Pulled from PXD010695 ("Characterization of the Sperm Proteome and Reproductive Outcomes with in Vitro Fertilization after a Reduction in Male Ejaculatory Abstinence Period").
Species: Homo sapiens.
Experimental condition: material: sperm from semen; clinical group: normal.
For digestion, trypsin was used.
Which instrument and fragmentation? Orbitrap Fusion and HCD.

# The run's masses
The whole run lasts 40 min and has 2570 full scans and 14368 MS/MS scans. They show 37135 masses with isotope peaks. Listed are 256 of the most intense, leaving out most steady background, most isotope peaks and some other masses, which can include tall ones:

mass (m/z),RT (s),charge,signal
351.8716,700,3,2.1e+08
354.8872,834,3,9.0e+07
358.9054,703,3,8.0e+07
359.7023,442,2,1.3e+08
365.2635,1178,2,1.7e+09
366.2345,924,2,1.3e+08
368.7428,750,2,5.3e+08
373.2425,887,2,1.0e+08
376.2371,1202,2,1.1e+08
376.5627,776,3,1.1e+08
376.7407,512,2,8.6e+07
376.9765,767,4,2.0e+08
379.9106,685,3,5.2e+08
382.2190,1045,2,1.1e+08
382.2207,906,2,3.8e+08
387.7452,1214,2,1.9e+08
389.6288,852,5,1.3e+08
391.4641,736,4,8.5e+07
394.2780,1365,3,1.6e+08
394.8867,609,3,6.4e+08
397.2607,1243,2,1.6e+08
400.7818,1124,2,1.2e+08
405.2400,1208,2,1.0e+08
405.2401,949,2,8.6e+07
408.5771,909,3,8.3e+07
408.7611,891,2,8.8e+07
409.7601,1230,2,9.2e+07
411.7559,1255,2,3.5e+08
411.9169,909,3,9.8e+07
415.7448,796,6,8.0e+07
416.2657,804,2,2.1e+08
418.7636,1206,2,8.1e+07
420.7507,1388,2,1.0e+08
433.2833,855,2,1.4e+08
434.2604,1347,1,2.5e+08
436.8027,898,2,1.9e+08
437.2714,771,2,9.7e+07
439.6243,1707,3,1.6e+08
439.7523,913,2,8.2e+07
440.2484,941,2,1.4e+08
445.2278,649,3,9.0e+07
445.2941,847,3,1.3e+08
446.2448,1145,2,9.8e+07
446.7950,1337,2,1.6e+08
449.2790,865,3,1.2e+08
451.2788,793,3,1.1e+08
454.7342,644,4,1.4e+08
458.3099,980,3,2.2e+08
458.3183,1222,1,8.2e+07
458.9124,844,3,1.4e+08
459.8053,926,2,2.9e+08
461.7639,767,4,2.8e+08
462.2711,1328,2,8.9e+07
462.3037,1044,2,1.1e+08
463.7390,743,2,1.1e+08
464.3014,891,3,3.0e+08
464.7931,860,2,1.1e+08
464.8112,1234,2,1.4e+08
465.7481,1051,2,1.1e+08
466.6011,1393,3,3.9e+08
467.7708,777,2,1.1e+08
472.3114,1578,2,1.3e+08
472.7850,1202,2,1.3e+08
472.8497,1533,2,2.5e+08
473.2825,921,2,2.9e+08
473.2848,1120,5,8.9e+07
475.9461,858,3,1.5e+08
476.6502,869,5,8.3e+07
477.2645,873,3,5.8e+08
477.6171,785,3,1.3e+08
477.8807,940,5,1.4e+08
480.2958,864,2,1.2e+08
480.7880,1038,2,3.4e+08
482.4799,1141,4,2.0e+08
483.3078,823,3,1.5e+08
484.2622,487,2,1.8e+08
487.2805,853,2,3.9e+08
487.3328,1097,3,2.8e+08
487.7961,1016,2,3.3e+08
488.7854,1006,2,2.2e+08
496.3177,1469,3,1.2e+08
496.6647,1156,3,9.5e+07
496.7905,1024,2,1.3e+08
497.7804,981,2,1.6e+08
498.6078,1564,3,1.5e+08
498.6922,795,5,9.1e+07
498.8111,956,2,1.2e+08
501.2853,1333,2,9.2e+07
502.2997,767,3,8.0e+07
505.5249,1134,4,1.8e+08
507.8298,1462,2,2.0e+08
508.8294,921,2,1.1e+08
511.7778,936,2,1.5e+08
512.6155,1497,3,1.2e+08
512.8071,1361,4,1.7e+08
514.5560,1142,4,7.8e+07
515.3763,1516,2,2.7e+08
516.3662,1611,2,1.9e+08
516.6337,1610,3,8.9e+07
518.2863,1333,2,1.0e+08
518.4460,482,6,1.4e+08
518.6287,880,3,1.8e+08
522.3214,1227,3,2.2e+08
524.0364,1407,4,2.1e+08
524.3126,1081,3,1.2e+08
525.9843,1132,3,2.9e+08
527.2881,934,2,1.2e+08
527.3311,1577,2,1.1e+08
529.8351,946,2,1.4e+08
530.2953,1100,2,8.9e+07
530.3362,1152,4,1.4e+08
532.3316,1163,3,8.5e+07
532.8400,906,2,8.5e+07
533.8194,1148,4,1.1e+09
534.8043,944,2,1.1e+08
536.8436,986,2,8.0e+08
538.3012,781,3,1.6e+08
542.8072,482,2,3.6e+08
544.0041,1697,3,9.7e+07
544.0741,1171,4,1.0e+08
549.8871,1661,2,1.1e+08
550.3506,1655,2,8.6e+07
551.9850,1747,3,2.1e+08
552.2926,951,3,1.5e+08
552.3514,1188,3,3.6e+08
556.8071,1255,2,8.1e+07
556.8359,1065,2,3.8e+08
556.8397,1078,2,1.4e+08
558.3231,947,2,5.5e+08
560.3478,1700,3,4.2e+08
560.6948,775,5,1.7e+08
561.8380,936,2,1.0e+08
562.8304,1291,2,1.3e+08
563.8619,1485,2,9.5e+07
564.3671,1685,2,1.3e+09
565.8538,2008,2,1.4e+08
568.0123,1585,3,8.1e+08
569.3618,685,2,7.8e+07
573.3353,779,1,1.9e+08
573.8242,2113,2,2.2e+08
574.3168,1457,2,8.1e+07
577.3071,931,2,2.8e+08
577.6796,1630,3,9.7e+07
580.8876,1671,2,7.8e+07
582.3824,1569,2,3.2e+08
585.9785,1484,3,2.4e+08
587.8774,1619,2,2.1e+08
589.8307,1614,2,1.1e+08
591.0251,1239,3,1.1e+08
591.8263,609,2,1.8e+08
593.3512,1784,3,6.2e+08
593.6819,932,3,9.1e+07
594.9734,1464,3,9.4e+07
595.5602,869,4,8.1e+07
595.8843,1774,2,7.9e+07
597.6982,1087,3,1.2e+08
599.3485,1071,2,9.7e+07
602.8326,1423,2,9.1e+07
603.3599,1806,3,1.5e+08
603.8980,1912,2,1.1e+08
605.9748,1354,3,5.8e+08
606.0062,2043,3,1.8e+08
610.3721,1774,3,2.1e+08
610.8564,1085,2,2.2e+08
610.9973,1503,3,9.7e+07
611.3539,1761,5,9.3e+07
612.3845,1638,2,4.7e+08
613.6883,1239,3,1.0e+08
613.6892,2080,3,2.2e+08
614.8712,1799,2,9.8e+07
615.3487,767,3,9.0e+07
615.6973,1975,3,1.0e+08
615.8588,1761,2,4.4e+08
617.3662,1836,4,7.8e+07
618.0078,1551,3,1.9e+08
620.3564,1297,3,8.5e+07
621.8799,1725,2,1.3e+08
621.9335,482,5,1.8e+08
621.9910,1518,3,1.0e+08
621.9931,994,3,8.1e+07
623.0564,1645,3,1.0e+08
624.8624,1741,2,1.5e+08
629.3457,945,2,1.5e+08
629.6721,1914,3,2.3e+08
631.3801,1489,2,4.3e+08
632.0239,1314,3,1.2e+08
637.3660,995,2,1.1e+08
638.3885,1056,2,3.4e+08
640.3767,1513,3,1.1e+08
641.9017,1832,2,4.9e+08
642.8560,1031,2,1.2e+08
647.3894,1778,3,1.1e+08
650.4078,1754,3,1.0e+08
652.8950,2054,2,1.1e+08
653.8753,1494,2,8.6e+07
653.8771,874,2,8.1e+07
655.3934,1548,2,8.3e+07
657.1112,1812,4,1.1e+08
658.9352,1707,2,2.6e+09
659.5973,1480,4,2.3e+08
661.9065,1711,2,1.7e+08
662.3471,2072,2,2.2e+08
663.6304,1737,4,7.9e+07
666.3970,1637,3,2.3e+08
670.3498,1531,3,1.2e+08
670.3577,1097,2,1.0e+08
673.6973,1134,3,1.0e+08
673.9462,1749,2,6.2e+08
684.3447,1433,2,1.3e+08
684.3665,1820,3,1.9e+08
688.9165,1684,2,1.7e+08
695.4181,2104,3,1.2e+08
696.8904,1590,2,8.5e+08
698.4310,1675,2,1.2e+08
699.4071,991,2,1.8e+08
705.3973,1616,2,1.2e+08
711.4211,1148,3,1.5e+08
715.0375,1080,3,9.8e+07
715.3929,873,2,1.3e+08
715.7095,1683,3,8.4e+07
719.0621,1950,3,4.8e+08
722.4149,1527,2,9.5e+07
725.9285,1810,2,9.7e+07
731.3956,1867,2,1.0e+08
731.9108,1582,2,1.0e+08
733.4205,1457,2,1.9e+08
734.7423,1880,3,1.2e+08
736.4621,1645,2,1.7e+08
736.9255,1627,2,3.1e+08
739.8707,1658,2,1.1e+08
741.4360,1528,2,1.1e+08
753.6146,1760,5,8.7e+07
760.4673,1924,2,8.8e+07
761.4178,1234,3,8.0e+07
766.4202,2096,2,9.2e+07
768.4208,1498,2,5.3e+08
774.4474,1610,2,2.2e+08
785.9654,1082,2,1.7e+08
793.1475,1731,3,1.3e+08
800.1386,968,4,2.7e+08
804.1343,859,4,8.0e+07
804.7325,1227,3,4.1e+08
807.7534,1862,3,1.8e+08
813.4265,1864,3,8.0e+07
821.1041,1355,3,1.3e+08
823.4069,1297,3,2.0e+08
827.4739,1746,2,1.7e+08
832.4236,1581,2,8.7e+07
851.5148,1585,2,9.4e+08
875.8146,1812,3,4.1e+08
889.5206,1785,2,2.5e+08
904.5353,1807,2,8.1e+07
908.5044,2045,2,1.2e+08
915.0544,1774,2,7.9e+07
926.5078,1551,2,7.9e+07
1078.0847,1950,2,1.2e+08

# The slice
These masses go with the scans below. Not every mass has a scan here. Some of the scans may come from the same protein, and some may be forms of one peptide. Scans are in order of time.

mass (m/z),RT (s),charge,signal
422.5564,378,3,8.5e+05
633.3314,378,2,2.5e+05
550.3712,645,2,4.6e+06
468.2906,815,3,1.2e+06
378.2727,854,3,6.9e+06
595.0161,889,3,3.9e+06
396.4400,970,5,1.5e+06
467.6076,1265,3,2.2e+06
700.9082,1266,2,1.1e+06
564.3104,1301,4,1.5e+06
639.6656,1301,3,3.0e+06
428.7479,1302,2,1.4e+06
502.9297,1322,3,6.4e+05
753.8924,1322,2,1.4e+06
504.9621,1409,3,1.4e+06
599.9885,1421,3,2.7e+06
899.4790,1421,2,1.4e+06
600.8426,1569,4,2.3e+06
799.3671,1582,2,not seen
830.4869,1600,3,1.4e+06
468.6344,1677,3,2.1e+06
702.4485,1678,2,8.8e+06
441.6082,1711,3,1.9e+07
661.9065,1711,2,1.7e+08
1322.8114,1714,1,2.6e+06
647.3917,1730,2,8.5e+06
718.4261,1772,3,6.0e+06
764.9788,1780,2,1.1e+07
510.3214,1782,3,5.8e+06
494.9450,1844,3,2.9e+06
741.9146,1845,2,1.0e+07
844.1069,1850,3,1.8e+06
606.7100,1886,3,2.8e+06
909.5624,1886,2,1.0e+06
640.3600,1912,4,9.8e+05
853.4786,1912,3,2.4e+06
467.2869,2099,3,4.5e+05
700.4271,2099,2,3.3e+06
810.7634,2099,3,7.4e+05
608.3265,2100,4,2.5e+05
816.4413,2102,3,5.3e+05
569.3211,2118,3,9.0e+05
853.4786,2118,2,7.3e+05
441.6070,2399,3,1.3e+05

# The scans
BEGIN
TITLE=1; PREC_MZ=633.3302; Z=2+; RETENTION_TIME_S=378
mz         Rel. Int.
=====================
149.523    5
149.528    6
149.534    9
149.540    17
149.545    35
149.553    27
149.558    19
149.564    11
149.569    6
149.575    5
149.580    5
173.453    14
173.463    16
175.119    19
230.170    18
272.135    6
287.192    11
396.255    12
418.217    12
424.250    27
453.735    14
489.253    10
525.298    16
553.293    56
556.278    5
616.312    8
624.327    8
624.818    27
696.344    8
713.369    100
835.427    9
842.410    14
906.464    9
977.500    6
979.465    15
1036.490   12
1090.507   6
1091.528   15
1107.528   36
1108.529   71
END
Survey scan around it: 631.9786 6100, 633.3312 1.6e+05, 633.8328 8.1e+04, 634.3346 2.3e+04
Possible peptides:
#1 [+229.1629]-GHEPGQAANR, probability 99%
Matched peaks: 175.12 y1; 616.31 y6; 713.37 y7; 842.41 y8; 979.47 y9; 287.19 b1; 424.25 b2; 553.29 b3; 835.43 b6; 418.22 b6 2+; 906.46 b7; 453.74 b7 2+; 977.50 b8; 489.25 b8 2+; 272.14 y2-NH3; 696.34 y7-NH3; 396.26 a2; 525.30 a3; 624.33 parent-H2O 2+; 624.82 parent-NH3 2+; 230.17 intact tag

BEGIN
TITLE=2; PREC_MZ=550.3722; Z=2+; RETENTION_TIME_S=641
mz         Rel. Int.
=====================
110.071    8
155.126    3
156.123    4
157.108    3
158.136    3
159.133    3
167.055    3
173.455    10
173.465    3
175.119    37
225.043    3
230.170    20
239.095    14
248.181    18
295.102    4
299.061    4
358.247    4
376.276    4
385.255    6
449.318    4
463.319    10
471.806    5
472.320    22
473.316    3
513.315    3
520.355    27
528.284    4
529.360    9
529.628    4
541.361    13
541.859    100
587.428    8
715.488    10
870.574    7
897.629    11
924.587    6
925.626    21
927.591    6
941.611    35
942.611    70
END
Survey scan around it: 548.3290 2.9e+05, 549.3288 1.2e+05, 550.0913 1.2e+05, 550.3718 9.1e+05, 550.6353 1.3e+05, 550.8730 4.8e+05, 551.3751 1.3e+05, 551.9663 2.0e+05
Possible peptides: no confident match

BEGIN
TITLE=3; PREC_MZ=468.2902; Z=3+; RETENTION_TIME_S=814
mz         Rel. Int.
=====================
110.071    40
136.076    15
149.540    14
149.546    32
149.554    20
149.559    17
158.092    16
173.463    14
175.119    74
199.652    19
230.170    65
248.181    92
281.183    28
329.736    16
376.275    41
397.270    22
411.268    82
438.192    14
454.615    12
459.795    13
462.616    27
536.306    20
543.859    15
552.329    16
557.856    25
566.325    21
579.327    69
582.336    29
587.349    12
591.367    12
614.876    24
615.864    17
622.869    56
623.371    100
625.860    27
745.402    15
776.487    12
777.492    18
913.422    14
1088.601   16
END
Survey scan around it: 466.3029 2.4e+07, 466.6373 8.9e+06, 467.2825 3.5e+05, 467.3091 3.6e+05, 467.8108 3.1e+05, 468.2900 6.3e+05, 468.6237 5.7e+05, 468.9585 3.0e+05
Possible peptides:
#1 [+229.1629]-AK[+229.1629]YPPVNR, probability 99%
Matched peaks: 175.12 y1; 582.34 y5; 745.40 y6; 329.74 b2 2+; 411.27 b3 2+; 459.80 b4 2+; 557.86 b6 2+; 614.88 b7 2+; 158.09 y1-NH3; 462.62 parent-NH3 3+; 136.08 Imm-Y; 230.17 intact tag

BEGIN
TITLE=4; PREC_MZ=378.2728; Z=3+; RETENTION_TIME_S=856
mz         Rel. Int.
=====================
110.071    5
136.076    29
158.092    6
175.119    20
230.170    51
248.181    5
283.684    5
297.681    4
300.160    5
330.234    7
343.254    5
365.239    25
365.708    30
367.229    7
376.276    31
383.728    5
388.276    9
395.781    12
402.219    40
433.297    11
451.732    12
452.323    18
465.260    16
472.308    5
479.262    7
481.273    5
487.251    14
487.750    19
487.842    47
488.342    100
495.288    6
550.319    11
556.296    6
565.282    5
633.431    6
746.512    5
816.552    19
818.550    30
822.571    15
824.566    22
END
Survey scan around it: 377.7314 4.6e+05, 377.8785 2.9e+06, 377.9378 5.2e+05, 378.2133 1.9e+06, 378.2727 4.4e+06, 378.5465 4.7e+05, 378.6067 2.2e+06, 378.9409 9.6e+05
Possible peptides: no confident match

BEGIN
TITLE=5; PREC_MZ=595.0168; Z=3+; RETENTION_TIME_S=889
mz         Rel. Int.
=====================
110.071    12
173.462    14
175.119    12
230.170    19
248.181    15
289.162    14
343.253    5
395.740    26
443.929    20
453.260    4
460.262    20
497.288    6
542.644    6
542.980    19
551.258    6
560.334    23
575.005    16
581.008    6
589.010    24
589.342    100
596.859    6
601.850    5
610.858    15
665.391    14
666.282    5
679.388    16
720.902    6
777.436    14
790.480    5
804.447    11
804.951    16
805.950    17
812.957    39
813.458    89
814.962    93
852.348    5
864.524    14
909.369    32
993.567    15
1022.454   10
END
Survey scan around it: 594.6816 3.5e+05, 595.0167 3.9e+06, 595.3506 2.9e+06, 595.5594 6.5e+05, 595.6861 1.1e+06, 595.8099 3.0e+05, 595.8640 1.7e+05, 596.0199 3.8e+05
Possible peptides: unidentified

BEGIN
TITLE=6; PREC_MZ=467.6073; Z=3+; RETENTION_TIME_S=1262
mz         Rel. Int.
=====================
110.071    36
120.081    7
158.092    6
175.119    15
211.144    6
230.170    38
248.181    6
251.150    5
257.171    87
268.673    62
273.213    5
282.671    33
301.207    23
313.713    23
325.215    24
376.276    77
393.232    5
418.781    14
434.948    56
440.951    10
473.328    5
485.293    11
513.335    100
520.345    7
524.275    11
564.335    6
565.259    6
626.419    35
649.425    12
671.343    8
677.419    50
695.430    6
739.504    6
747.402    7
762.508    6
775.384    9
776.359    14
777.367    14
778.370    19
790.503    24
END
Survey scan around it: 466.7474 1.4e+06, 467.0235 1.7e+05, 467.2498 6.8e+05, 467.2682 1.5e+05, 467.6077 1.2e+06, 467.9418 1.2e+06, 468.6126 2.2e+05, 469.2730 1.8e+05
Possible peptides:
#1 [+229.1629]-APS[+79.9663]PLLHK[+229.1629], probability 95%
Matched peaks: 376.28 y1; 513.34 y2; 257.17 y2 2+; 626.42 y3; 313.71 y3 2+; 739.50 y4; 418.78 y5 2+; 301.21 b1; 565.26 b3; 564.34 b4-H3PO4; 677.42 b5-H3PO4; 790.50 b6-H3PO4; 273.21 a1; 434.95 parent-H3PO4 3+; 211.14 int(PL); 251.15 int(LH); 110.07 Imm-H; 230.17 intact tag

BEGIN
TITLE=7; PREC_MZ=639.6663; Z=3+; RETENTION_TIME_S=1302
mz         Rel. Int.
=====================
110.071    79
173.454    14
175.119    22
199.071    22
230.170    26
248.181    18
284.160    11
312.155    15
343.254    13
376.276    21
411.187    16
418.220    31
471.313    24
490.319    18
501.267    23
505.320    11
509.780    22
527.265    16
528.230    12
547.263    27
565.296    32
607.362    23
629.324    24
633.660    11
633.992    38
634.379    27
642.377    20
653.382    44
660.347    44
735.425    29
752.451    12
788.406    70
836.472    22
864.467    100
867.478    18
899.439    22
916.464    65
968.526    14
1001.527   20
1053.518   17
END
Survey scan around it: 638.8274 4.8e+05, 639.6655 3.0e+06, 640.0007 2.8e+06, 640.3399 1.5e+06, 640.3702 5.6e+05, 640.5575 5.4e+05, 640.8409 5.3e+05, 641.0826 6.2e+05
Possible peptides:
#1 [+229.1629]-LQYTEHQQLEGWR, probability 99%
Matched peaks: 175.12 y1; 418.22 y3; 547.26 y4; 660.35 y5; 788.41 y6; 916.46 y7; 1053.52 y8; 527.27 y8 2+; 343.25 b1; 471.31 b2; 634.38 b3; 735.43 b4; 864.47 b5; 1001.53 b6; 501.27 b6 2+; 565.30 b7 2+; 629.32 b8 2+; 899.44 y7-NH3; 836.47 a5; 633.66 parent-H2O 3+; 633.99 parent-NH3 3+; 110.07 Imm-H; 230.17 intact tag

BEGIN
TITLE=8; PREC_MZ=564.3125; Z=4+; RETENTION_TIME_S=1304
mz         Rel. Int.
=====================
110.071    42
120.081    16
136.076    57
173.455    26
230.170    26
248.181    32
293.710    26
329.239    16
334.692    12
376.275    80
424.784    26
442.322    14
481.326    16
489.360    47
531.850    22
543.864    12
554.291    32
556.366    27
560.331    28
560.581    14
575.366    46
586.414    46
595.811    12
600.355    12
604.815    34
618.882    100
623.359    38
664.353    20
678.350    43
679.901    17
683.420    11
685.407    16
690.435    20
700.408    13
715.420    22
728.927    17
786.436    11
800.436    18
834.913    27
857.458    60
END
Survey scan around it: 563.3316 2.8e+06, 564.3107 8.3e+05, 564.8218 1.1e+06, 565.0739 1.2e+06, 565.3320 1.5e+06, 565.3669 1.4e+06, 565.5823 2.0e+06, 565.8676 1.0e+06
Possible peptides:
#1 [+229.1629]-HGDRSPIDTFPTDPIK[+229.1629], probability 90%
Matched peaks: 376.28 y1; 489.36 y2; 586.41 y3; 293.71 y3 2+; 554.29 b8 2+; 604.82 b9 2+; 678.35 b10 2+; 834.91 b13 2+; 595.81 b9-H2O 2+; 110.07 Imm-H; 120.08 Imm-F; 230.17 intact tag

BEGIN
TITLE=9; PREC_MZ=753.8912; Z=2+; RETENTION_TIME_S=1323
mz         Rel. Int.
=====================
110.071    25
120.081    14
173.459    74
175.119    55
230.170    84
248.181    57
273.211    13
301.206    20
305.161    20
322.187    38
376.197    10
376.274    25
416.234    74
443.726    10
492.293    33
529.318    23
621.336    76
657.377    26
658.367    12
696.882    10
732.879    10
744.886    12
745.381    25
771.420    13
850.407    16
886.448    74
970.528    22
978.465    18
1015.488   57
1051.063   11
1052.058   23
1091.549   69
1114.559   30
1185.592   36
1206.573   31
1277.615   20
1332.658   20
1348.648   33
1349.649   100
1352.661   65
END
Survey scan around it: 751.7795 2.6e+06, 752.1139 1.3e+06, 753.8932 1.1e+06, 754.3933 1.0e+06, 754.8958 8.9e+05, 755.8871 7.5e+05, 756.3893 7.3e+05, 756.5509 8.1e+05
Possible peptides:
#1 [+229.1629]-ADLQNDEVAFR, probability 99%
Matched peaks: 175.12 y1; 322.19 y2; 492.29 y4; 621.34 y5; 850.41 y7; 978.47 y8; 1091.55 y9; 1206.57 y10; 301.21 b1; 416.23 b2; 529.32 b3; 657.38 b4; 771.42 b5; 886.45 b6; 1015.49 b7; 1114.56 b8; 1185.59 b9; 1332.66 b10; 305.16 y2-NH3; 376.20 y3-NH3; 273.21 a1; 744.89 parent-H2O 2+; 745.38 parent-NH3 2+; 120.08 Imm-F; 230.17 intact tag

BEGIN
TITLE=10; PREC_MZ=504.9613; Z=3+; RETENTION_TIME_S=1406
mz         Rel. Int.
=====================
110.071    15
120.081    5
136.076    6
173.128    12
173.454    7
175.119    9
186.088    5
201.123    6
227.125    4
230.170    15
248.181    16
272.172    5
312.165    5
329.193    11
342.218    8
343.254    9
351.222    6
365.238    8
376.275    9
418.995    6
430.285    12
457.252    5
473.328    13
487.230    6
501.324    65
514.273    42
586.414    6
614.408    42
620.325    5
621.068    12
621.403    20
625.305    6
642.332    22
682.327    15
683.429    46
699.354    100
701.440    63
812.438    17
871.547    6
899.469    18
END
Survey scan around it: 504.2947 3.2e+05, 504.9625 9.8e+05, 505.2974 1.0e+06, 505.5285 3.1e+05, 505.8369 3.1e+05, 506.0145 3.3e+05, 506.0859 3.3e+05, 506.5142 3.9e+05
Possible peptides:
#1 [+229.1629]-LSAISLGQGQGPR, probability 99%
Matched peaks: 175.12 y1; 272.17 y2; 329.19 y3; 457.25 y4; 514.27 y5; 642.33 y6; 699.35 y7; 812.44 y8; 899.47 y9; 343.25 b1; 430.29 b2; 501.32 b3; 614.41 b4; 701.44 b5; 871.55 b7; 312.17 y3-NH3; 625.31 y6-NH3; 682.33 y7-NH3; 683.43 b5-H2O; 473.33 a3; 586.41 a4; 173.13 int(IS-CO); 186.09 int(GQ); 201.12 int(IS); 230.17 intact tag

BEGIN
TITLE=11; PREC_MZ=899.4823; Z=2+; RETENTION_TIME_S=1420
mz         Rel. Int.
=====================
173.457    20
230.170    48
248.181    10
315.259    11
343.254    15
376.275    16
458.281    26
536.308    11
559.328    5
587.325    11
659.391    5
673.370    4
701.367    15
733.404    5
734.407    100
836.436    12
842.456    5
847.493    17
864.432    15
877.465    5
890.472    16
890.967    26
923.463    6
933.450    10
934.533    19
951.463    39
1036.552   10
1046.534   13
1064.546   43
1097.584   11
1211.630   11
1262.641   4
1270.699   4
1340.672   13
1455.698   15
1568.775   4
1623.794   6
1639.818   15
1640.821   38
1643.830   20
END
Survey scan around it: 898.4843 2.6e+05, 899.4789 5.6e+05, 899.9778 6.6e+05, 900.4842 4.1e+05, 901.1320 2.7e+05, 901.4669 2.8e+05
Possible peptides:
#1 [+229.1629]-IDENYSLPTC[+57.0215]K[+229.1629], probability 99%
Matched peaks: 376.28 y1; 536.31 y2; 734.41 y4; 847.49 y5; 1097.58 y7; 1211.63 y8; 1340.67 y9; 1455.70 y10; 343.25 b1; 458.28 b2; 587.33 b3; 701.37 b4; 864.43 b5; 951.46 b6; 1064.55 b7; 1262.64 b9; 933.45 b6-H2O; 1046.53 b7-H2O; 315.26 a1; 559.33 a3; 673.37 a4; 836.44 a5; 923.46 a6; 1036.55 a7; 890.47 parent-H2O 2+; 890.97 parent-NH3 2+; 230.17 intact tag

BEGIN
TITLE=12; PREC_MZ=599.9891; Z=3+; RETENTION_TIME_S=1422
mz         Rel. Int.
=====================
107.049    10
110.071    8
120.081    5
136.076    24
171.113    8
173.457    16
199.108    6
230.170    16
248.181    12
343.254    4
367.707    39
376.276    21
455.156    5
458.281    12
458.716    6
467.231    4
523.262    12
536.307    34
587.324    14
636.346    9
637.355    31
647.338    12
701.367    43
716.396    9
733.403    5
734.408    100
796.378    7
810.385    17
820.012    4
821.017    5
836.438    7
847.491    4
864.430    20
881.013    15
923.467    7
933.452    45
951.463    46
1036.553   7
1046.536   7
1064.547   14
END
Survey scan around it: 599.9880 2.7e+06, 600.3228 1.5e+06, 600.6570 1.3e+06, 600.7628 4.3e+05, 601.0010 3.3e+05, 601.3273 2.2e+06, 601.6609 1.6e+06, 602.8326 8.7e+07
Same neutral mass as scan 11, in a different charge state and at about the same time. Shared peaks include that scan's b4, b5, b6, b7, y1, y2, y4 and y5.
Possible peptides:
#1 [+229.1629]-IDENYSLPTC[+57.0215]K[+229.1629], probability 99%
Matched peaks: 376.28 y1; 536.31 y2; 637.36 y3; 734.41 y4; 367.71 y4 2+; 847.49 y5; 343.25 b1; 458.28 b2; 587.32 b3; 701.37 b4; 864.43 b5; 951.46 b6; 1064.55 b7; 716.40 y4-H2O; 933.45 b6-H2O; 1046.54 b7-H2O; 836.44 a5; 923.47 a6; 1036.55 a7; 171.11 int(PT-CO); 199.11 int(PT); 136.08 Imm-Y; 230.17 intact tag

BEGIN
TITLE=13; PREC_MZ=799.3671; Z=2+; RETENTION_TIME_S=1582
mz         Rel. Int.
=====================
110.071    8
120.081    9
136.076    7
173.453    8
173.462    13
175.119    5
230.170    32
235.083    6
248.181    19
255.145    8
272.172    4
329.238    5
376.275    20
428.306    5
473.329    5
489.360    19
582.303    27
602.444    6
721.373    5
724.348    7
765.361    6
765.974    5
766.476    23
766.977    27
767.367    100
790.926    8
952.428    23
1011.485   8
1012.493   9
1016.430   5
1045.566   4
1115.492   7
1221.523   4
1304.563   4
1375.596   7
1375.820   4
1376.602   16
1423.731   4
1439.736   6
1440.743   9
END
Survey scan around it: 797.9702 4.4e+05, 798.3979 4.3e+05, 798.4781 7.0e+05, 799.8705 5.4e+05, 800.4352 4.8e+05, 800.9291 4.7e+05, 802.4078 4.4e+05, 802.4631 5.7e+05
Possible peptides:
#1 [+229.1629]-M[+15.9949]EYMTDYFPR, probability 85%
Matched peaks: 175.12 y1; 272.17 y2; 582.30 y4; 1221.52 y9; 1016.43 b6; 255.15 y2-NH3; 952.43 b6-CH4SO; 1115.49 b7-CH4SO; 767.37 parent-CH4SO 2+; 120.08 Imm-F; 136.08 Imm-Y; 230.17 intact tag

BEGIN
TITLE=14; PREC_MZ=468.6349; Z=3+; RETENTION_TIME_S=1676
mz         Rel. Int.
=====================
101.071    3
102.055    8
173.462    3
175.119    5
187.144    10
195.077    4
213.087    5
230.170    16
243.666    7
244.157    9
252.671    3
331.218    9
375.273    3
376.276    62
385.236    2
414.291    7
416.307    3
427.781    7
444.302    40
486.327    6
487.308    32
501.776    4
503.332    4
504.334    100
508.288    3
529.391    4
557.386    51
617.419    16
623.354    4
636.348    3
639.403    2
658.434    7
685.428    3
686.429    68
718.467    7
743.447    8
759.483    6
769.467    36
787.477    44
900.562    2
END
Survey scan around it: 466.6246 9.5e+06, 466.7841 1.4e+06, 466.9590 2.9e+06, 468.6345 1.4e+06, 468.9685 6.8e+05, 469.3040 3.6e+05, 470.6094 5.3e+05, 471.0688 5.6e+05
Possible peptides:
#1 [+229.1629]-TLLETLQK[+229.1629], probability 99%
Matched peaks: 376.28 y1; 504.33 y2; 252.67 y2 2+; 617.42 y3; 718.47 y4; 331.22 b1; 444.30 b2; 557.39 b3; 686.43 b4; 787.48 b5; 900.56 b6; 486.33 y2-H2O; 487.31 y2-NH3; 244.16 y2-NH3 2+; 769.47 b5-H2O; 416.31 a2; 529.39 a3; 658.43 a4; 759.48 a5; 101.07 Imm-Q; 102.06 Imm-E; 230.17 intact tag

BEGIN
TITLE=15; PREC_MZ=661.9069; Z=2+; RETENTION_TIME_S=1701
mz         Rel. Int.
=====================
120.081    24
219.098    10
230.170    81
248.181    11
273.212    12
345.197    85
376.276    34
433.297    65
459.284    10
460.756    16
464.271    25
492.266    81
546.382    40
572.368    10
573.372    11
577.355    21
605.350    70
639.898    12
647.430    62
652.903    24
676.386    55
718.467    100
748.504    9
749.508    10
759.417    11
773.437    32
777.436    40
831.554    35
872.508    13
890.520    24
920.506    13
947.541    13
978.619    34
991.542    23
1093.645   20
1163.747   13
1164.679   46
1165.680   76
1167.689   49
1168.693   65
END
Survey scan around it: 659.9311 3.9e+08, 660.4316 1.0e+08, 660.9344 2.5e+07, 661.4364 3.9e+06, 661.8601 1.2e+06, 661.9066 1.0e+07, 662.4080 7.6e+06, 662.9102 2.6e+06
Possible peptides:
#1 [+229.1629]-DFIATLGK[+229.1629], probability 99%
Matched peaks: 376.28 y1; 433.30 y2; 546.38 y3; 647.43 y4; 718.47 y5; 831.55 y6; 978.62 y7; 345.20 b1; 492.27 b2; 605.35 b3; 676.39 b4; 777.44 b5; 890.52 b6; 947.54 b7; 759.42 b5-H2O; 872.51 b6-H2O; 464.27 a2; 577.36 a3; 652.90 parent-H2O 2+; 120.08 Imm-F; 230.17 intact tag

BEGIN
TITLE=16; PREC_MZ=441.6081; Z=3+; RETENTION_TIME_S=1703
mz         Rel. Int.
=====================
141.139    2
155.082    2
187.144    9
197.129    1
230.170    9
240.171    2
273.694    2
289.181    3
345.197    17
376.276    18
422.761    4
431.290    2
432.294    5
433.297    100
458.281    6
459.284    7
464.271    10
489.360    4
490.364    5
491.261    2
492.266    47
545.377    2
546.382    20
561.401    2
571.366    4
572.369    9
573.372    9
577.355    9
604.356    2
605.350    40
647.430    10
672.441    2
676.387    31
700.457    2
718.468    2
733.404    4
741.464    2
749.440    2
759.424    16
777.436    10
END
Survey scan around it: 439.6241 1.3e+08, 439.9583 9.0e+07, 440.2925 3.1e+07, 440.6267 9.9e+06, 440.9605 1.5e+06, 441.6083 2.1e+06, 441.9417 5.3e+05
The same neutral mass as scan 15, at another charge and at about the same time. Shared peaks include scan 15's b3, b4, b5, y1, y2, y3, y4 and y5.
Possible peptides:
#1 [+229.1629]-DFIATLGK[+229.1629], probability 99%
Matched peaks: 376.28 y1; 433.30 y2; 546.38 y3; 273.69 y3 2+; 647.43 y4; 718.47 y5; 345.20 b1; 492.27 b2; 605.35 b3; 676.39 b4; 777.44 b5; 700.46 y5-H2O; 759.42 b5-H2O; 464.27 a2; 577.36 a3; 749.44 a5; 230.17 intact tag

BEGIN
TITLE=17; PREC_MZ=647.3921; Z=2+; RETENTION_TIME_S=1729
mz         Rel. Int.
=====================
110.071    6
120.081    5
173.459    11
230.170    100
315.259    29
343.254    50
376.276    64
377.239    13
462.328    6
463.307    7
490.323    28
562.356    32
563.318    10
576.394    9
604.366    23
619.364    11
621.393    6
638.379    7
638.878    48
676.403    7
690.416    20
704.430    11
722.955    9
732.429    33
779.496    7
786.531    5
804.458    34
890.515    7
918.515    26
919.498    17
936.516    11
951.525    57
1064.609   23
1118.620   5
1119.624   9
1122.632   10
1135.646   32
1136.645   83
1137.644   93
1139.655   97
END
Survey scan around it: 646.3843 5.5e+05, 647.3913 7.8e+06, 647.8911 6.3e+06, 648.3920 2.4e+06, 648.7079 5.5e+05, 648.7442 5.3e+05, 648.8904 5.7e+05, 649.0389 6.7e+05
Possible peptides: unknown

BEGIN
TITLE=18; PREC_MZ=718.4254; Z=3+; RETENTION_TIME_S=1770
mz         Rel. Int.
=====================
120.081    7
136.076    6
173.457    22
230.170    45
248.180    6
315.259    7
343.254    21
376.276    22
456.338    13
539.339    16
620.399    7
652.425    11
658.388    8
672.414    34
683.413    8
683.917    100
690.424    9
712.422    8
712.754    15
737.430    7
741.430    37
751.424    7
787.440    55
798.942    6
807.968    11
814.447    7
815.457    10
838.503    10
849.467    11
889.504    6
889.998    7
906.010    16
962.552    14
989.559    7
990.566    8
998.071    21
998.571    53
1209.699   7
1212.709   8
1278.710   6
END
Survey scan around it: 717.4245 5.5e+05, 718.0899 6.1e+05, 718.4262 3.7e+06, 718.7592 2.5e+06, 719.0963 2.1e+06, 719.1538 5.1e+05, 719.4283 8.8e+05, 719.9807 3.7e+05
Possible peptides:
#1 [+229.1629]-LLTDDGNK[+229.1629]WLYK[+229.1629], probability 99%
Matched peaks: 376.28 y1; 539.34 y2; 652.43 y3; 838.50 y4; 683.92 y7 2+; 741.43 y8 2+; 798.94 y9 2+; 849.47 y10 2+; 906.01 y11 2+; 343.25 b1; 456.34 b2; 672.41 b4; 787.44 b5; 658.39 b8 2+; 751.42 b9 2+; 807.97 b10 2+; 889.50 b11 2+; 315.26 a1; 712.42 parent-H2O 3+; 712.75 parent-NH3 3+; 136.08 Imm-Y; 230.17 intact tag; 890.00 b11 2+ isotope

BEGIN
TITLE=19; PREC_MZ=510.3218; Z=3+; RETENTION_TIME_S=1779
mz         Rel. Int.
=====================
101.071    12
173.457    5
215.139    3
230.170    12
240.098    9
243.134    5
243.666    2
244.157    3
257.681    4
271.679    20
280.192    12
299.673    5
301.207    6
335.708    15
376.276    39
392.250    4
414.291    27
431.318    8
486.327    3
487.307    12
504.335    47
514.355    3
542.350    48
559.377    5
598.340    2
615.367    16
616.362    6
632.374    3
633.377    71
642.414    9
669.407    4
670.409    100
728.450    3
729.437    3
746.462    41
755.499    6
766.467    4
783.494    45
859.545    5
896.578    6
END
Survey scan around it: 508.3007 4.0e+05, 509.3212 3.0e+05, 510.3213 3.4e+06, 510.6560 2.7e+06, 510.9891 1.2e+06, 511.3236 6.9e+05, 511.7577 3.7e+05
Possible peptides:
#1 [+229.1629]-ALQQLLEQK[+229.1629], probability 99%
Matched peaks: 376.28 y1; 504.34 y2; 633.38 y3; 746.46 y4; 859.55 y5; 301.21 b1; 414.29 b2; 542.35 b3; 670.41 b4; 783.49 b5; 896.58 b6; 486.33 y2-H2O; 487.31 y2-NH3; 244.16 y2-NH3 2+; 615.37 y3-H2O; 728.45 y4-H2O; 729.44 y4-NH3; 766.47 b5-NH3; 514.36 a3; 642.41 a4; 755.50 a5; 215.14 int(LE-CO); 243.13 int(LE); 101.07 Imm-Q; 230.17 intact tag

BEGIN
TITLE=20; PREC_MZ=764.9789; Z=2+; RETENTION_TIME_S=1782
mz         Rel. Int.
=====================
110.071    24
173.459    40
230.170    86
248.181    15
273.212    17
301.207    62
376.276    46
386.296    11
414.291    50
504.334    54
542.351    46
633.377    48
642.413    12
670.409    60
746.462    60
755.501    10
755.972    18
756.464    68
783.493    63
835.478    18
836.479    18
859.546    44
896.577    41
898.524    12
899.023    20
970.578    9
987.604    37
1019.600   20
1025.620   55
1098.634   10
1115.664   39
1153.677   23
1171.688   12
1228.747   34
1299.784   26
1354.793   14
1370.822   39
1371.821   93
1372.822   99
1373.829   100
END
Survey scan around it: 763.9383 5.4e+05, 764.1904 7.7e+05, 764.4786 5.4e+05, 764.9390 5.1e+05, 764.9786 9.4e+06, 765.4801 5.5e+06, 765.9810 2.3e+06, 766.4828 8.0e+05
The same neutral mass as scan 19, at another charge and at about the same time. The peaks in common include scan 19's b4, b5, b6, y1, y2, y3, y4 and y5.
Possible peptides:
#1 [+229.1629]-ALQQLLEQK[+229.1629], probability 99%
Matched peaks: 376.28 y1; 504.33 y2; 633.38 y3; 746.46 y4; 859.55 y5; 987.60 y6; 1115.66 y7; 1228.75 y8; 301.21 b1; 414.29 b2; 542.35 b3; 670.41 b4; 783.49 b5; 896.58 b6; 1025.62 b7; 1153.68 b8; 970.58 y6-NH3; 1098.63 y7-NH3; 273.21 a1; 386.30 a2; 642.41 a4; 755.50 a5; 755.97 parent-H2O 2+; 756.46 parent-NH3 2+; 230.17 intact tag

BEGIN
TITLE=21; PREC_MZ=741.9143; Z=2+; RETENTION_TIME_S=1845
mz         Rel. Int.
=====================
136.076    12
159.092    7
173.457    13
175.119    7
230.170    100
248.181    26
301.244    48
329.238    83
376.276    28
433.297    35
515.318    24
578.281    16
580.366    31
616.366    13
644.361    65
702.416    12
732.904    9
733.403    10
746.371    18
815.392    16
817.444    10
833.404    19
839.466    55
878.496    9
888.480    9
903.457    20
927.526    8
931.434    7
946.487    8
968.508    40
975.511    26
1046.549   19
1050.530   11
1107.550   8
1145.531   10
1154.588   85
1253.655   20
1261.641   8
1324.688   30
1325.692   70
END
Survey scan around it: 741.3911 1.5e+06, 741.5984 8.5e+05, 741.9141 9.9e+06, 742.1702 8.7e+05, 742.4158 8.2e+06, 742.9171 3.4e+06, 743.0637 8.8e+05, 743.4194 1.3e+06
Possible peptides:
#1 [+229.1629]-VWEVC[+57.0215]FGK[+229.1629], probability 99%
Matched peaks: 376.28 y1; 433.30 y2; 580.37 y3; 839.47 y5; 968.51 y6; 1154.59 y7; 329.24 b1; 515.32 b2; 644.36 b3; 903.46 b5; 1050.53 b6; 1107.55 b7; 301.24 a1; 616.37 a3; 732.90 parent-H2O 2+; 733.40 parent-NH3 2+; 159.09 Imm-W; 230.17 intact tag

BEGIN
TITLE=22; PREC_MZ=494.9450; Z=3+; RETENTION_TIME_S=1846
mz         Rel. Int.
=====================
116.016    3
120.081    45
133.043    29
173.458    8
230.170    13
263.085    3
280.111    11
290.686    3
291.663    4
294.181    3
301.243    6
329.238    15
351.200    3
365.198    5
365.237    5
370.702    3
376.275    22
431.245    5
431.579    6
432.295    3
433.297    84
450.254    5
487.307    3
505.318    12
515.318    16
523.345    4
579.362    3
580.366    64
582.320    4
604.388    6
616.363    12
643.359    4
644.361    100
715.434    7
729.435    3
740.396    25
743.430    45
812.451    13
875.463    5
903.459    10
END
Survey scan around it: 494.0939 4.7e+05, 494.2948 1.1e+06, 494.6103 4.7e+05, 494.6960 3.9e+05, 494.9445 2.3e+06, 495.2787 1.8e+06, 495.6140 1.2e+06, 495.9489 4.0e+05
Same neutral mass as scan 21, in a different charge state and at about the same time. The peaks in common include that scan's b1, b2, b3, b5, y1, y2 and y3.
Possible peptides:
#1 [+229.1629]-VWEVC[+57.0215]FGK[+229.1629], probability 99%
Matched peaks: 376.28 y1; 433.30 y2; 580.37 y3; 290.69 y3 2+; 740.40 y4; 370.70 y4 2+; 329.24 b1; 515.32 b2; 644.36 b3; 743.43 b4; 903.46 b5; 301.24 a1; 616.36 a3; 715.43 a4; 875.46 a5; 120.08 Imm-F; 133.04 Imm-C(cam); 230.17 intact tag

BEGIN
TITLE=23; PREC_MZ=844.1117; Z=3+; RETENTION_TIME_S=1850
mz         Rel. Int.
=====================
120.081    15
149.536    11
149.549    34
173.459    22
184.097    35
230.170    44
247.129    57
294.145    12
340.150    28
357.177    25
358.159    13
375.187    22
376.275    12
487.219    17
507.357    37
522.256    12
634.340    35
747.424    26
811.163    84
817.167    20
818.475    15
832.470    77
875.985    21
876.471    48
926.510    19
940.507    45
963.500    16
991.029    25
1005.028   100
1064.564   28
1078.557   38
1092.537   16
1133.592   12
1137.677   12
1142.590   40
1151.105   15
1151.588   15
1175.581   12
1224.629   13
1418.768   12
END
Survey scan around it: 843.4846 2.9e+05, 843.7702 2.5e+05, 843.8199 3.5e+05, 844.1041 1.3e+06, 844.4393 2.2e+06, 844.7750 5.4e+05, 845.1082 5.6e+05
Possible peptides:
#1 [+229.1629]-FQELESETLK[+100.0160]SEEFQK[+229.1629], probability 30%
Matched peaks: 376.28 y1; 1224.63 y7; 634.34 b3; 747.42 b4; 876.47 b5; 963.50 b6; 1092.54 b7; 1175.58 b8-H2O; 120.08 Imm-F; 230.17 intact tag

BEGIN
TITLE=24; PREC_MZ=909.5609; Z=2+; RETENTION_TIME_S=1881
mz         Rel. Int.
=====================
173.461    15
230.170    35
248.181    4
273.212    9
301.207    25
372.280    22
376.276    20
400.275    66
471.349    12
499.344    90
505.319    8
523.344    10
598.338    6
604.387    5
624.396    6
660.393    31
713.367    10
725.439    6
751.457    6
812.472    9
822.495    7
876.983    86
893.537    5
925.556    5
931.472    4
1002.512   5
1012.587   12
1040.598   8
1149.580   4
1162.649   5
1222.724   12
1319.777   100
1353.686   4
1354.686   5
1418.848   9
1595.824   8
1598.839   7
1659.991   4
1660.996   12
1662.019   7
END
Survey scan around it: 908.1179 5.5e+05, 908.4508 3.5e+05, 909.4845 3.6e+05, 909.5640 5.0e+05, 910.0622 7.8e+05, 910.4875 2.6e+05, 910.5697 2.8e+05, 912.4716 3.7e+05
Possible peptides:
#1 [+229.1629]-AVVPPISLSTTFK[+229.1629], probability 99%
Matched peaks: 376.28 y1; 523.34 y2; 624.40 y3; 725.44 y4; 812.47 y5; 925.56 y6; 1012.59 y7; 1222.72 y9; 1319.78 y10; 660.39 y10 2+; 1418.85 y11; 301.21 b1; 400.28 b2; 499.34 b3; 273.21 a1; 372.28 a2; 471.35 a3; 230.17 intact tag
Probable co-eluting peptide: [+229.1629]-AVM[+15.9949]DDFAAFVEK[+229.1629] [z=2] - 505.32 y2; 604.39 y3; 751.46 y4; 822.50 y5; 1040.60 y7

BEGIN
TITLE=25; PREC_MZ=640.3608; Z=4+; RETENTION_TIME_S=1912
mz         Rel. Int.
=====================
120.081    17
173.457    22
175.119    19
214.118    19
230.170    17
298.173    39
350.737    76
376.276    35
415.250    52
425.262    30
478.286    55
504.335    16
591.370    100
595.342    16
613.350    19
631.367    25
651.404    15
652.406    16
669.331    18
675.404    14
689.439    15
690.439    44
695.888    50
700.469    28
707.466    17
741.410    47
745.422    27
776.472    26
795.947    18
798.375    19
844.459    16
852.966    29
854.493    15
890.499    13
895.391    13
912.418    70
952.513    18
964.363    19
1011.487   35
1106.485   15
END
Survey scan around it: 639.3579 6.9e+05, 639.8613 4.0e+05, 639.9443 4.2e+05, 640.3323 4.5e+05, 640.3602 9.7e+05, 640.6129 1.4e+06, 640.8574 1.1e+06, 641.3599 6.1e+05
Possible peptides:
#1 [+229.1629]-ANPTQLNTVEFLWDPAK[+229.1629]R, probability 99%
Matched peaks: 175.12 y1; 700.47 y4; 350.74 y4 2+; 631.37 y8 2+; 695.89 y9 2+; 745.42 y10 2+; 795.95 y11 2+; 852.97 y12 2+; 415.25 b2; 613.35 b4; 741.41 b5; 854.49 b6; 844.46 y12-NH3 2+; 595.34 b4-H2O; 120.08 Imm-F; 230.17 intact tag

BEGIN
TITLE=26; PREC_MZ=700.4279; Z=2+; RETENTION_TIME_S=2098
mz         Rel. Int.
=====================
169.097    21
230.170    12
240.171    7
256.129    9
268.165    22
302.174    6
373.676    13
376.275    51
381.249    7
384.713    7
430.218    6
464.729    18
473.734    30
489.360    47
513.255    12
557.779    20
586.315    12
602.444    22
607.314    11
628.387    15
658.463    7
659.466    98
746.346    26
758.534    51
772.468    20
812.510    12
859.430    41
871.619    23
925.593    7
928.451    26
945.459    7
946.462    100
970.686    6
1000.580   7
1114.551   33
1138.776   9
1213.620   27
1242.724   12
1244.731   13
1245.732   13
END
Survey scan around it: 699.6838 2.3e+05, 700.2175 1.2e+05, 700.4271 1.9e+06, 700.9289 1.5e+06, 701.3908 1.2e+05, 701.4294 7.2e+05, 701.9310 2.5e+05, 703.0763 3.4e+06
Possible peptides:
#1 [+229.1629]-GILDALLQTAR, probability 90%
Matched peaks: 772.47 y7; 1000.58 y9; 628.39 b4; 812.51 b6; 925.59 b7; 230.17 intact tag

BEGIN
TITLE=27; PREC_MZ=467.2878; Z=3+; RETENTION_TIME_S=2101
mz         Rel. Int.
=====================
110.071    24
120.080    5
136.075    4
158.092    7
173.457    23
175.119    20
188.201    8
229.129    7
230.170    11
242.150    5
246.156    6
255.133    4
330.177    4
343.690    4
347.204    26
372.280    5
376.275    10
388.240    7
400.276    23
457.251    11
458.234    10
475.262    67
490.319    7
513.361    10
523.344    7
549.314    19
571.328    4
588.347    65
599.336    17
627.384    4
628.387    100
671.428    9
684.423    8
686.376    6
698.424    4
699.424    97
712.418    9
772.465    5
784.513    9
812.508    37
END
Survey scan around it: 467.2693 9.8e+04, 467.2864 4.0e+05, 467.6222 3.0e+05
The same neutral mass as scan 26, at another charge and at about the same time. Shared peaks include scan 26's b4, b6 and y7.
Possible peptides:
#1 [+229.1629]-GILDALLQTAR, probability 99%
Matched peaks: 175.12 y1; 246.16 y2; 347.20 y3; 475.26 y4; 588.35 y5; 772.47 y7; 400.28 b2; 513.36 b3; 628.39 b4; 699.42 b5; 812.51 b6; 158.09 y1-NH3; 229.13 y2-NH3; 330.18 y3-NH3; 457.25 y4-H2O; 458.23 y4-NH3; 372.28 a2; 671.43 a5; 784.51 a6; 242.15 int(LQ); 230.17 intact tag
Probable co-eluting peptide: [+229.1629]-TGPNLHGLFGR [z=3] - 388.24 b2; 549.31 y5; 599.34 b4; 686.38 y6; 712.42 b5

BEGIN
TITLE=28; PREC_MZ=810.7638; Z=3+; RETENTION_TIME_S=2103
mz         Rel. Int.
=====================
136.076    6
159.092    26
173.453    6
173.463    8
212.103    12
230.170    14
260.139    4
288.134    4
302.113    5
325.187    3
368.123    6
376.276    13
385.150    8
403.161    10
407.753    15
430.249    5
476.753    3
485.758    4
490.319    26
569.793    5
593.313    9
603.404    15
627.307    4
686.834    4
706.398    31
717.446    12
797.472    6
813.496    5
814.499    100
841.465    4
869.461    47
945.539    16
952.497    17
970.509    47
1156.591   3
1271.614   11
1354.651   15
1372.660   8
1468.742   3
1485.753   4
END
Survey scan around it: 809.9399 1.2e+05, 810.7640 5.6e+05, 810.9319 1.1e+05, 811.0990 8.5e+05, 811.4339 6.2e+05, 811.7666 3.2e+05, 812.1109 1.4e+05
Possible peptides:
#1 [+229.1629]-AEYLYTWDTLMPNINK[+229.1629], probability 99%
Matched peaks: 376.28 y1; 490.32 y2; 603.40 y3; 717.45 y4; 814.50 y5; 407.75 y5 2+; 945.54 y6; 430.25 b2; 593.31 b3; 706.40 b4; 869.46 b5; 970.51 b6; 1156.59 b7; 1271.61 b8; 1372.66 b9; 1485.75 b10; 797.47 y5-NH3; 952.50 b6-H2O; 1354.65 b9-H2O; 841.47 a5; 212.10 int(PN); 260.14 int(TW-CO); 288.13 int(TW); 302.11 int(WD); 325.19 int(PNI); 385.15 int(TWD-H2O); 403.16 int(TWD); 136.08 Imm-Y; 159.09 Imm-W; 230.17 intact tag

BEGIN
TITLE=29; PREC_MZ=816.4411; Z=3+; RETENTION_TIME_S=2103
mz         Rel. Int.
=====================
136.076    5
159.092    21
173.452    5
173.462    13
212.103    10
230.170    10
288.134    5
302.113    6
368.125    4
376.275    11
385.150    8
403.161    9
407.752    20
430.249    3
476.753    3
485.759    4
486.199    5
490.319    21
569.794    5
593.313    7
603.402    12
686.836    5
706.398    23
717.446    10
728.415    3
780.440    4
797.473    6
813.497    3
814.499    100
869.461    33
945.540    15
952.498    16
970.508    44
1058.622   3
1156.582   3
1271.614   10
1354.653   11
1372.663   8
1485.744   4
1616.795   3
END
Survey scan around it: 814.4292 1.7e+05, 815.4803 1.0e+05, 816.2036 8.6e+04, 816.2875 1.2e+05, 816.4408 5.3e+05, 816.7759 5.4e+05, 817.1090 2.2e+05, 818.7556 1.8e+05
Possible peptides:
#1 [+229.1629]-AEYLYTWDTLM[+15.9949]PNINK[+229.1629] picked at isotope +1, probability 90%
Matched peaks: 376.28 y1; 490.32 y2; 603.40 y3; 717.45 y4; 814.50 y5; 407.75 y5 2+; 430.25 b2; 593.31 b3; 706.40 b4; 869.46 b5; 970.51 b6; 1156.58 b7; 1271.61 b8; 1372.66 b9; 1485.74 b10; 797.47 y5-NH3; 952.50 b6-H2O; 1354.65 b9-H2O; 212.10 int(PN); 288.13 int(TW); 302.11 int(WD); 385.15 int(TWD-H2O); 403.16 int(TWD); 136.08 Imm-Y; 159.09 Imm-W; 230.17 intact tag

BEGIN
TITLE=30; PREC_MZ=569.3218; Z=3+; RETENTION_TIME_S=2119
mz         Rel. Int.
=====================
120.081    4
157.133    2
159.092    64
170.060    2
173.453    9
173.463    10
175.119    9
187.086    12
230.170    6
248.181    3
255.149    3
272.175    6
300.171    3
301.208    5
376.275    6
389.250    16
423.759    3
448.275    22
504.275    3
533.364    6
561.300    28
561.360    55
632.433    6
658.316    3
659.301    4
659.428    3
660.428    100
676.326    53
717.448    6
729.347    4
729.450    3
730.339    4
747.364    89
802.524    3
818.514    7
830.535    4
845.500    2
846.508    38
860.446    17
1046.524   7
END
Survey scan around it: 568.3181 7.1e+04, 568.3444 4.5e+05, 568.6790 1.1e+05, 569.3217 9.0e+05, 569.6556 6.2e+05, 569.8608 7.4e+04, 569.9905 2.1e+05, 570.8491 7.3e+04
Possible peptides:
#1 [+229.1629]-AFIVWLAN[+0.9840]GDTLR, probability 99%
Matched peaks: 175.12 y1; 389.25 y3; 504.28 y4; 561.30 y5; 676.33 y6; 747.36 y7; 860.45 y8; 1046.52 y9; 301.21 b1; 448.28 b2; 561.36 b3; 660.43 b4; 846.51 b5; 658.32 y6-H2O; 659.30 y6-NH3; 729.35 y7-H2O; 730.34 y7-NH3; 533.36 a3; 632.43 a4; 818.51 a5; 272.18 int(WL-CO); 300.17 int(WL); 120.08 Imm-F; 159.09 Imm-W; 230.17 intact tag

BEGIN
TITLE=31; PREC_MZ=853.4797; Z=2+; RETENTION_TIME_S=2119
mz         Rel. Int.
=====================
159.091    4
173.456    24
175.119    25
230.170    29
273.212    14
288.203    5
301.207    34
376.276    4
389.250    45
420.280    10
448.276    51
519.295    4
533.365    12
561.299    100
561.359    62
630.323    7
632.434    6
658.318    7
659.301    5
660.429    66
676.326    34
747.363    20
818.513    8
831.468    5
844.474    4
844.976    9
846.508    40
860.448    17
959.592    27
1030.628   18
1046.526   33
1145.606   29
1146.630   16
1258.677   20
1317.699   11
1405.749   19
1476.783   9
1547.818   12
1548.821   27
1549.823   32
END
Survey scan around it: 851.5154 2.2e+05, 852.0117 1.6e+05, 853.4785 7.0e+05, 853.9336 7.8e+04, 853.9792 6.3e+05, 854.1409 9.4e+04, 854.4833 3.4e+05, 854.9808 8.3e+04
The same neutral mass as scan 30, in a different charge state and at about the same time. Shared peaks include scan 30's b5, y1, y3, y5, y6, y7, y8 and y9.
Possible peptides:
#1 [+229.1629]-AFIVWLAN[+0.9840]GDTLR, probability 99%
Matched peaks: 175.12 y1; 288.20 y2; 389.25 y3; 561.30 y5; 676.33 y6; 747.36 y7; 860.45 y8; 1046.53 y9; 1258.68 y11; 1405.75 y12; 301.21 b1; 448.28 b2; 561.36 b3; 660.43 b4; 846.51 b5; 959.59 b6; 1030.63 b7; 1317.70 b10; 658.32 y6-H2O; 659.30 y6-NH3; 273.21 a1; 420.28 a2; 533.37 a3; 632.43 a4; 818.51 a5; 844.47 parent-H2O 2+; 159.09 Imm-W; 230.17 intact tag

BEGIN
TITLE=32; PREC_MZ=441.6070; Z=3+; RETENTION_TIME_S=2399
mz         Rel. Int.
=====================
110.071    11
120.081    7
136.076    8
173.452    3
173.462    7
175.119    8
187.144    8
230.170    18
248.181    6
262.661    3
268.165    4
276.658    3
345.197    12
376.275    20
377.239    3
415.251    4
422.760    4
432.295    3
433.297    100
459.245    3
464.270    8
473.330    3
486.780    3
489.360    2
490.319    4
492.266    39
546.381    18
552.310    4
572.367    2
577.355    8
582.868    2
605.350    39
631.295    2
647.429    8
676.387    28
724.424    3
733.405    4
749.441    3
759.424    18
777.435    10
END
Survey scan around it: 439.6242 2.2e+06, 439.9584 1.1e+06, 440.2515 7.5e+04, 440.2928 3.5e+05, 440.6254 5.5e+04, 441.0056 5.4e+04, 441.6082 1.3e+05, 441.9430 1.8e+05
Same neutral mass as scan 15, at another charge, but 12 min later. The peaks in common include that scan's b2, b3, b4, b5, y1, y2, y3 and y4.
Possible peptides:
#1 [+229.1629]-DFIATLGK[+229.1629], probability 99%
Matched peaks: 376.28 y1; 433.30 y2; 546.38 y3; 647.43 y4; 345.20 b1; 492.27 b2; 605.35 b3; 676.39 b4; 777.44 b5; 759.42 b5-H2O; 464.27 a2; 577.36 a3; 749.44 a5; 120.08 Imm-F; 230.17 intact tag

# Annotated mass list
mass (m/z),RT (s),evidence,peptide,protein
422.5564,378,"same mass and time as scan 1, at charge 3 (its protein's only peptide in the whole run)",[+229.1629]-GHEPGQAANR,XPO4 (rests on one peptide)
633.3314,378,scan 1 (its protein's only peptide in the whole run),[+229.1629]-GHEPGQAANR,XPO4 (rests on one peptide)
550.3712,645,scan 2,no label,-
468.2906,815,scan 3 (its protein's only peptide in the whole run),[+229.1629]-AK[+229.1629]YPPVNR,ZBTB8OS (rests on one peptide)
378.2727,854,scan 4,no label,-
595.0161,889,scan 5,no label,-
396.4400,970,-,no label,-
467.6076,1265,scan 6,[+229.1629]-APS[+79.9663]PLLHK[+229.1629],CBY2
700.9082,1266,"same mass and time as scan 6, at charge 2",[+229.1629]-APS[+79.9663]PLLHK[+229.1629],CBY2
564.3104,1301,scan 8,[+229.1629]-HGDRSPIDTFPTDPIK[+229.1629],ACP3
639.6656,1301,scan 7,[+229.1629]-LQYTEHQQLEGWR,TFCP2 (or a close relative)
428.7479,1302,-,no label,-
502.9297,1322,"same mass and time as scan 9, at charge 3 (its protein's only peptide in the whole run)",[+229.1629]-ADLQNDEVAFR,RPS3A (rests on one peptide)
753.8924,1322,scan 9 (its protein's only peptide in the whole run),[+229.1629]-ADLQNDEVAFR,RPS3A (rests on one peptide)
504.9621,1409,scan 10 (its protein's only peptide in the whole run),[+229.1629]-LSAISLGQGQGPR,DNAH1 (rests on one peptide)
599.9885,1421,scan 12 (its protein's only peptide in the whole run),[+229.1629]-IDENYSLPTC[+57.0215]K[+229.1629],SEC23IP (rests on one peptide)
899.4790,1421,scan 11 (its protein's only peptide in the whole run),[+229.1629]-IDENYSLPTC[+57.0215]K[+229.1629],SEC23IP (rests on one peptide)
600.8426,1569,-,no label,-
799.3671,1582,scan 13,[+229.1629]-M[+15.9949]EYMTDYFPR,ENPP3
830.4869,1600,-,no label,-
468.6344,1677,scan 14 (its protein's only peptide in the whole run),[+229.1629]-TLLETLQK[+229.1629],PCYOX1 (rests on one peptide)
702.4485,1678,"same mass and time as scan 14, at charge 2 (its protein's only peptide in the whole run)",[+229.1629]-TLLETLQK[+229.1629],PCYOX1 (rests on one peptide)
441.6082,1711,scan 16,[+229.1629]-DFIATLGK[+229.1629],ACP3
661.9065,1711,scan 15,[+229.1629]-DFIATLGK[+229.1629],ACP3
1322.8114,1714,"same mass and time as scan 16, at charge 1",[+229.1629]-DFIATLGK[+229.1629],ACP3
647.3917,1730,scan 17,no label,-
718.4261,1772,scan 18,[+229.1629]-LLTDDGNK[+229.1629]WLYK[+229.1629],PSMD2
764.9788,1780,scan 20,[+229.1629]-ALQQLLEQK[+229.1629],CBY2
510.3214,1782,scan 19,[+229.1629]-ALQQLLEQK[+229.1629],CBY2
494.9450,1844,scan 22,[+229.1629]-VWEVC[+57.0215]FGK[+229.1629],TBL2
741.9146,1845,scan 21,[+229.1629]-VWEVC[+57.0215]FGK[+229.1629],TBL2
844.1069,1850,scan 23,[+229.1629]-FQELESETLK[+100.0160]SEEFQK[+229.1629] (only a guess),"ACP3, if the peptide is right"
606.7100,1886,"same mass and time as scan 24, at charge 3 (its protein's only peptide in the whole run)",[+229.1629]-AVVPPISLSTTFK[+229.1629],CTH (rests on one peptide)
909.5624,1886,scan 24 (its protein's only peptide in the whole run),[+229.1629]-AVVPPISLSTTFK[+229.1629],CTH (rests on one peptide)
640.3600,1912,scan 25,[+229.1629]-ANPTQLNTVEFLWDPAK[+229.1629]R,TFCP2
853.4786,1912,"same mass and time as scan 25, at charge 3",[+229.1629]-ANPTQLNTVEFLWDPAK[+229.1629]R,TFCP2
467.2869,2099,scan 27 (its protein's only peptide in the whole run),[+229.1629]-GILDALLQTAR,SLC25A35 (rests on one peptide)
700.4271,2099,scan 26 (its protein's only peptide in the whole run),[+229.1629]-GILDALLQTAR,SLC25A35 (rests on one peptide)
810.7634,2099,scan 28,[+229.1629]-AEYLYTWDTLMPNINK[+229.1629],ENPP3
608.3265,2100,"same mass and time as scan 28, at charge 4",[+229.1629]-AEYLYTWDTLMPNINK[+229.1629],ENPP3
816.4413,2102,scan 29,[+229.1629]-AEYLYTWDTLM[+15.9949]PNINK[+229.1629] picked at isotope +1,ENPP3
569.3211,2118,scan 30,[+229.1629]-AFIVWLAN[+0.9840]GDTLR,TBL2
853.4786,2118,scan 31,[+229.1629]-AFIVWLAN[+0.9840]GDTLR,TBL2
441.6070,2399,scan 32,[+229.1629]-DFIATLGK[+229.1629],ACP3

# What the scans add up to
- Scans 6, 19 and 20: 2 peptides of Protein chibby homolog 2 (CBY2, Q8NA61). These scans cover residues 214-221 and 256-264 of its 448 residues.
- Scans 7 and 25: 2 peptides of Alpha-globin transcription factor CP2 (TFCP2, Q12800). These scans cover residues 129-141 and 165-182 of its 502 residues. 1 of the peptides could also come from a close relative.
- Scans 8, 15, 16 and 32: 2 peptides of Prostatic acid phosphatase (ACP3, P15309). These scans cover residues 44-59 and 186-193 of its 386 residues. Scan 23 may belong here too.
- Scans 13, 28 and 29: 2 peptides of Ectonucleotide pyrophosphatase/phosphodiesterase family member 3 (ENPP3, O14638). These scans cover residues 171-186 and 383-392 of its 875 residues.
- Scans 21, 22, 30 and 31: 2 peptides of Transducin beta-like protein 2 (TBL2, Q9Y4P3). These scans cover residues 150-162 and 255-262 of its 447 residues.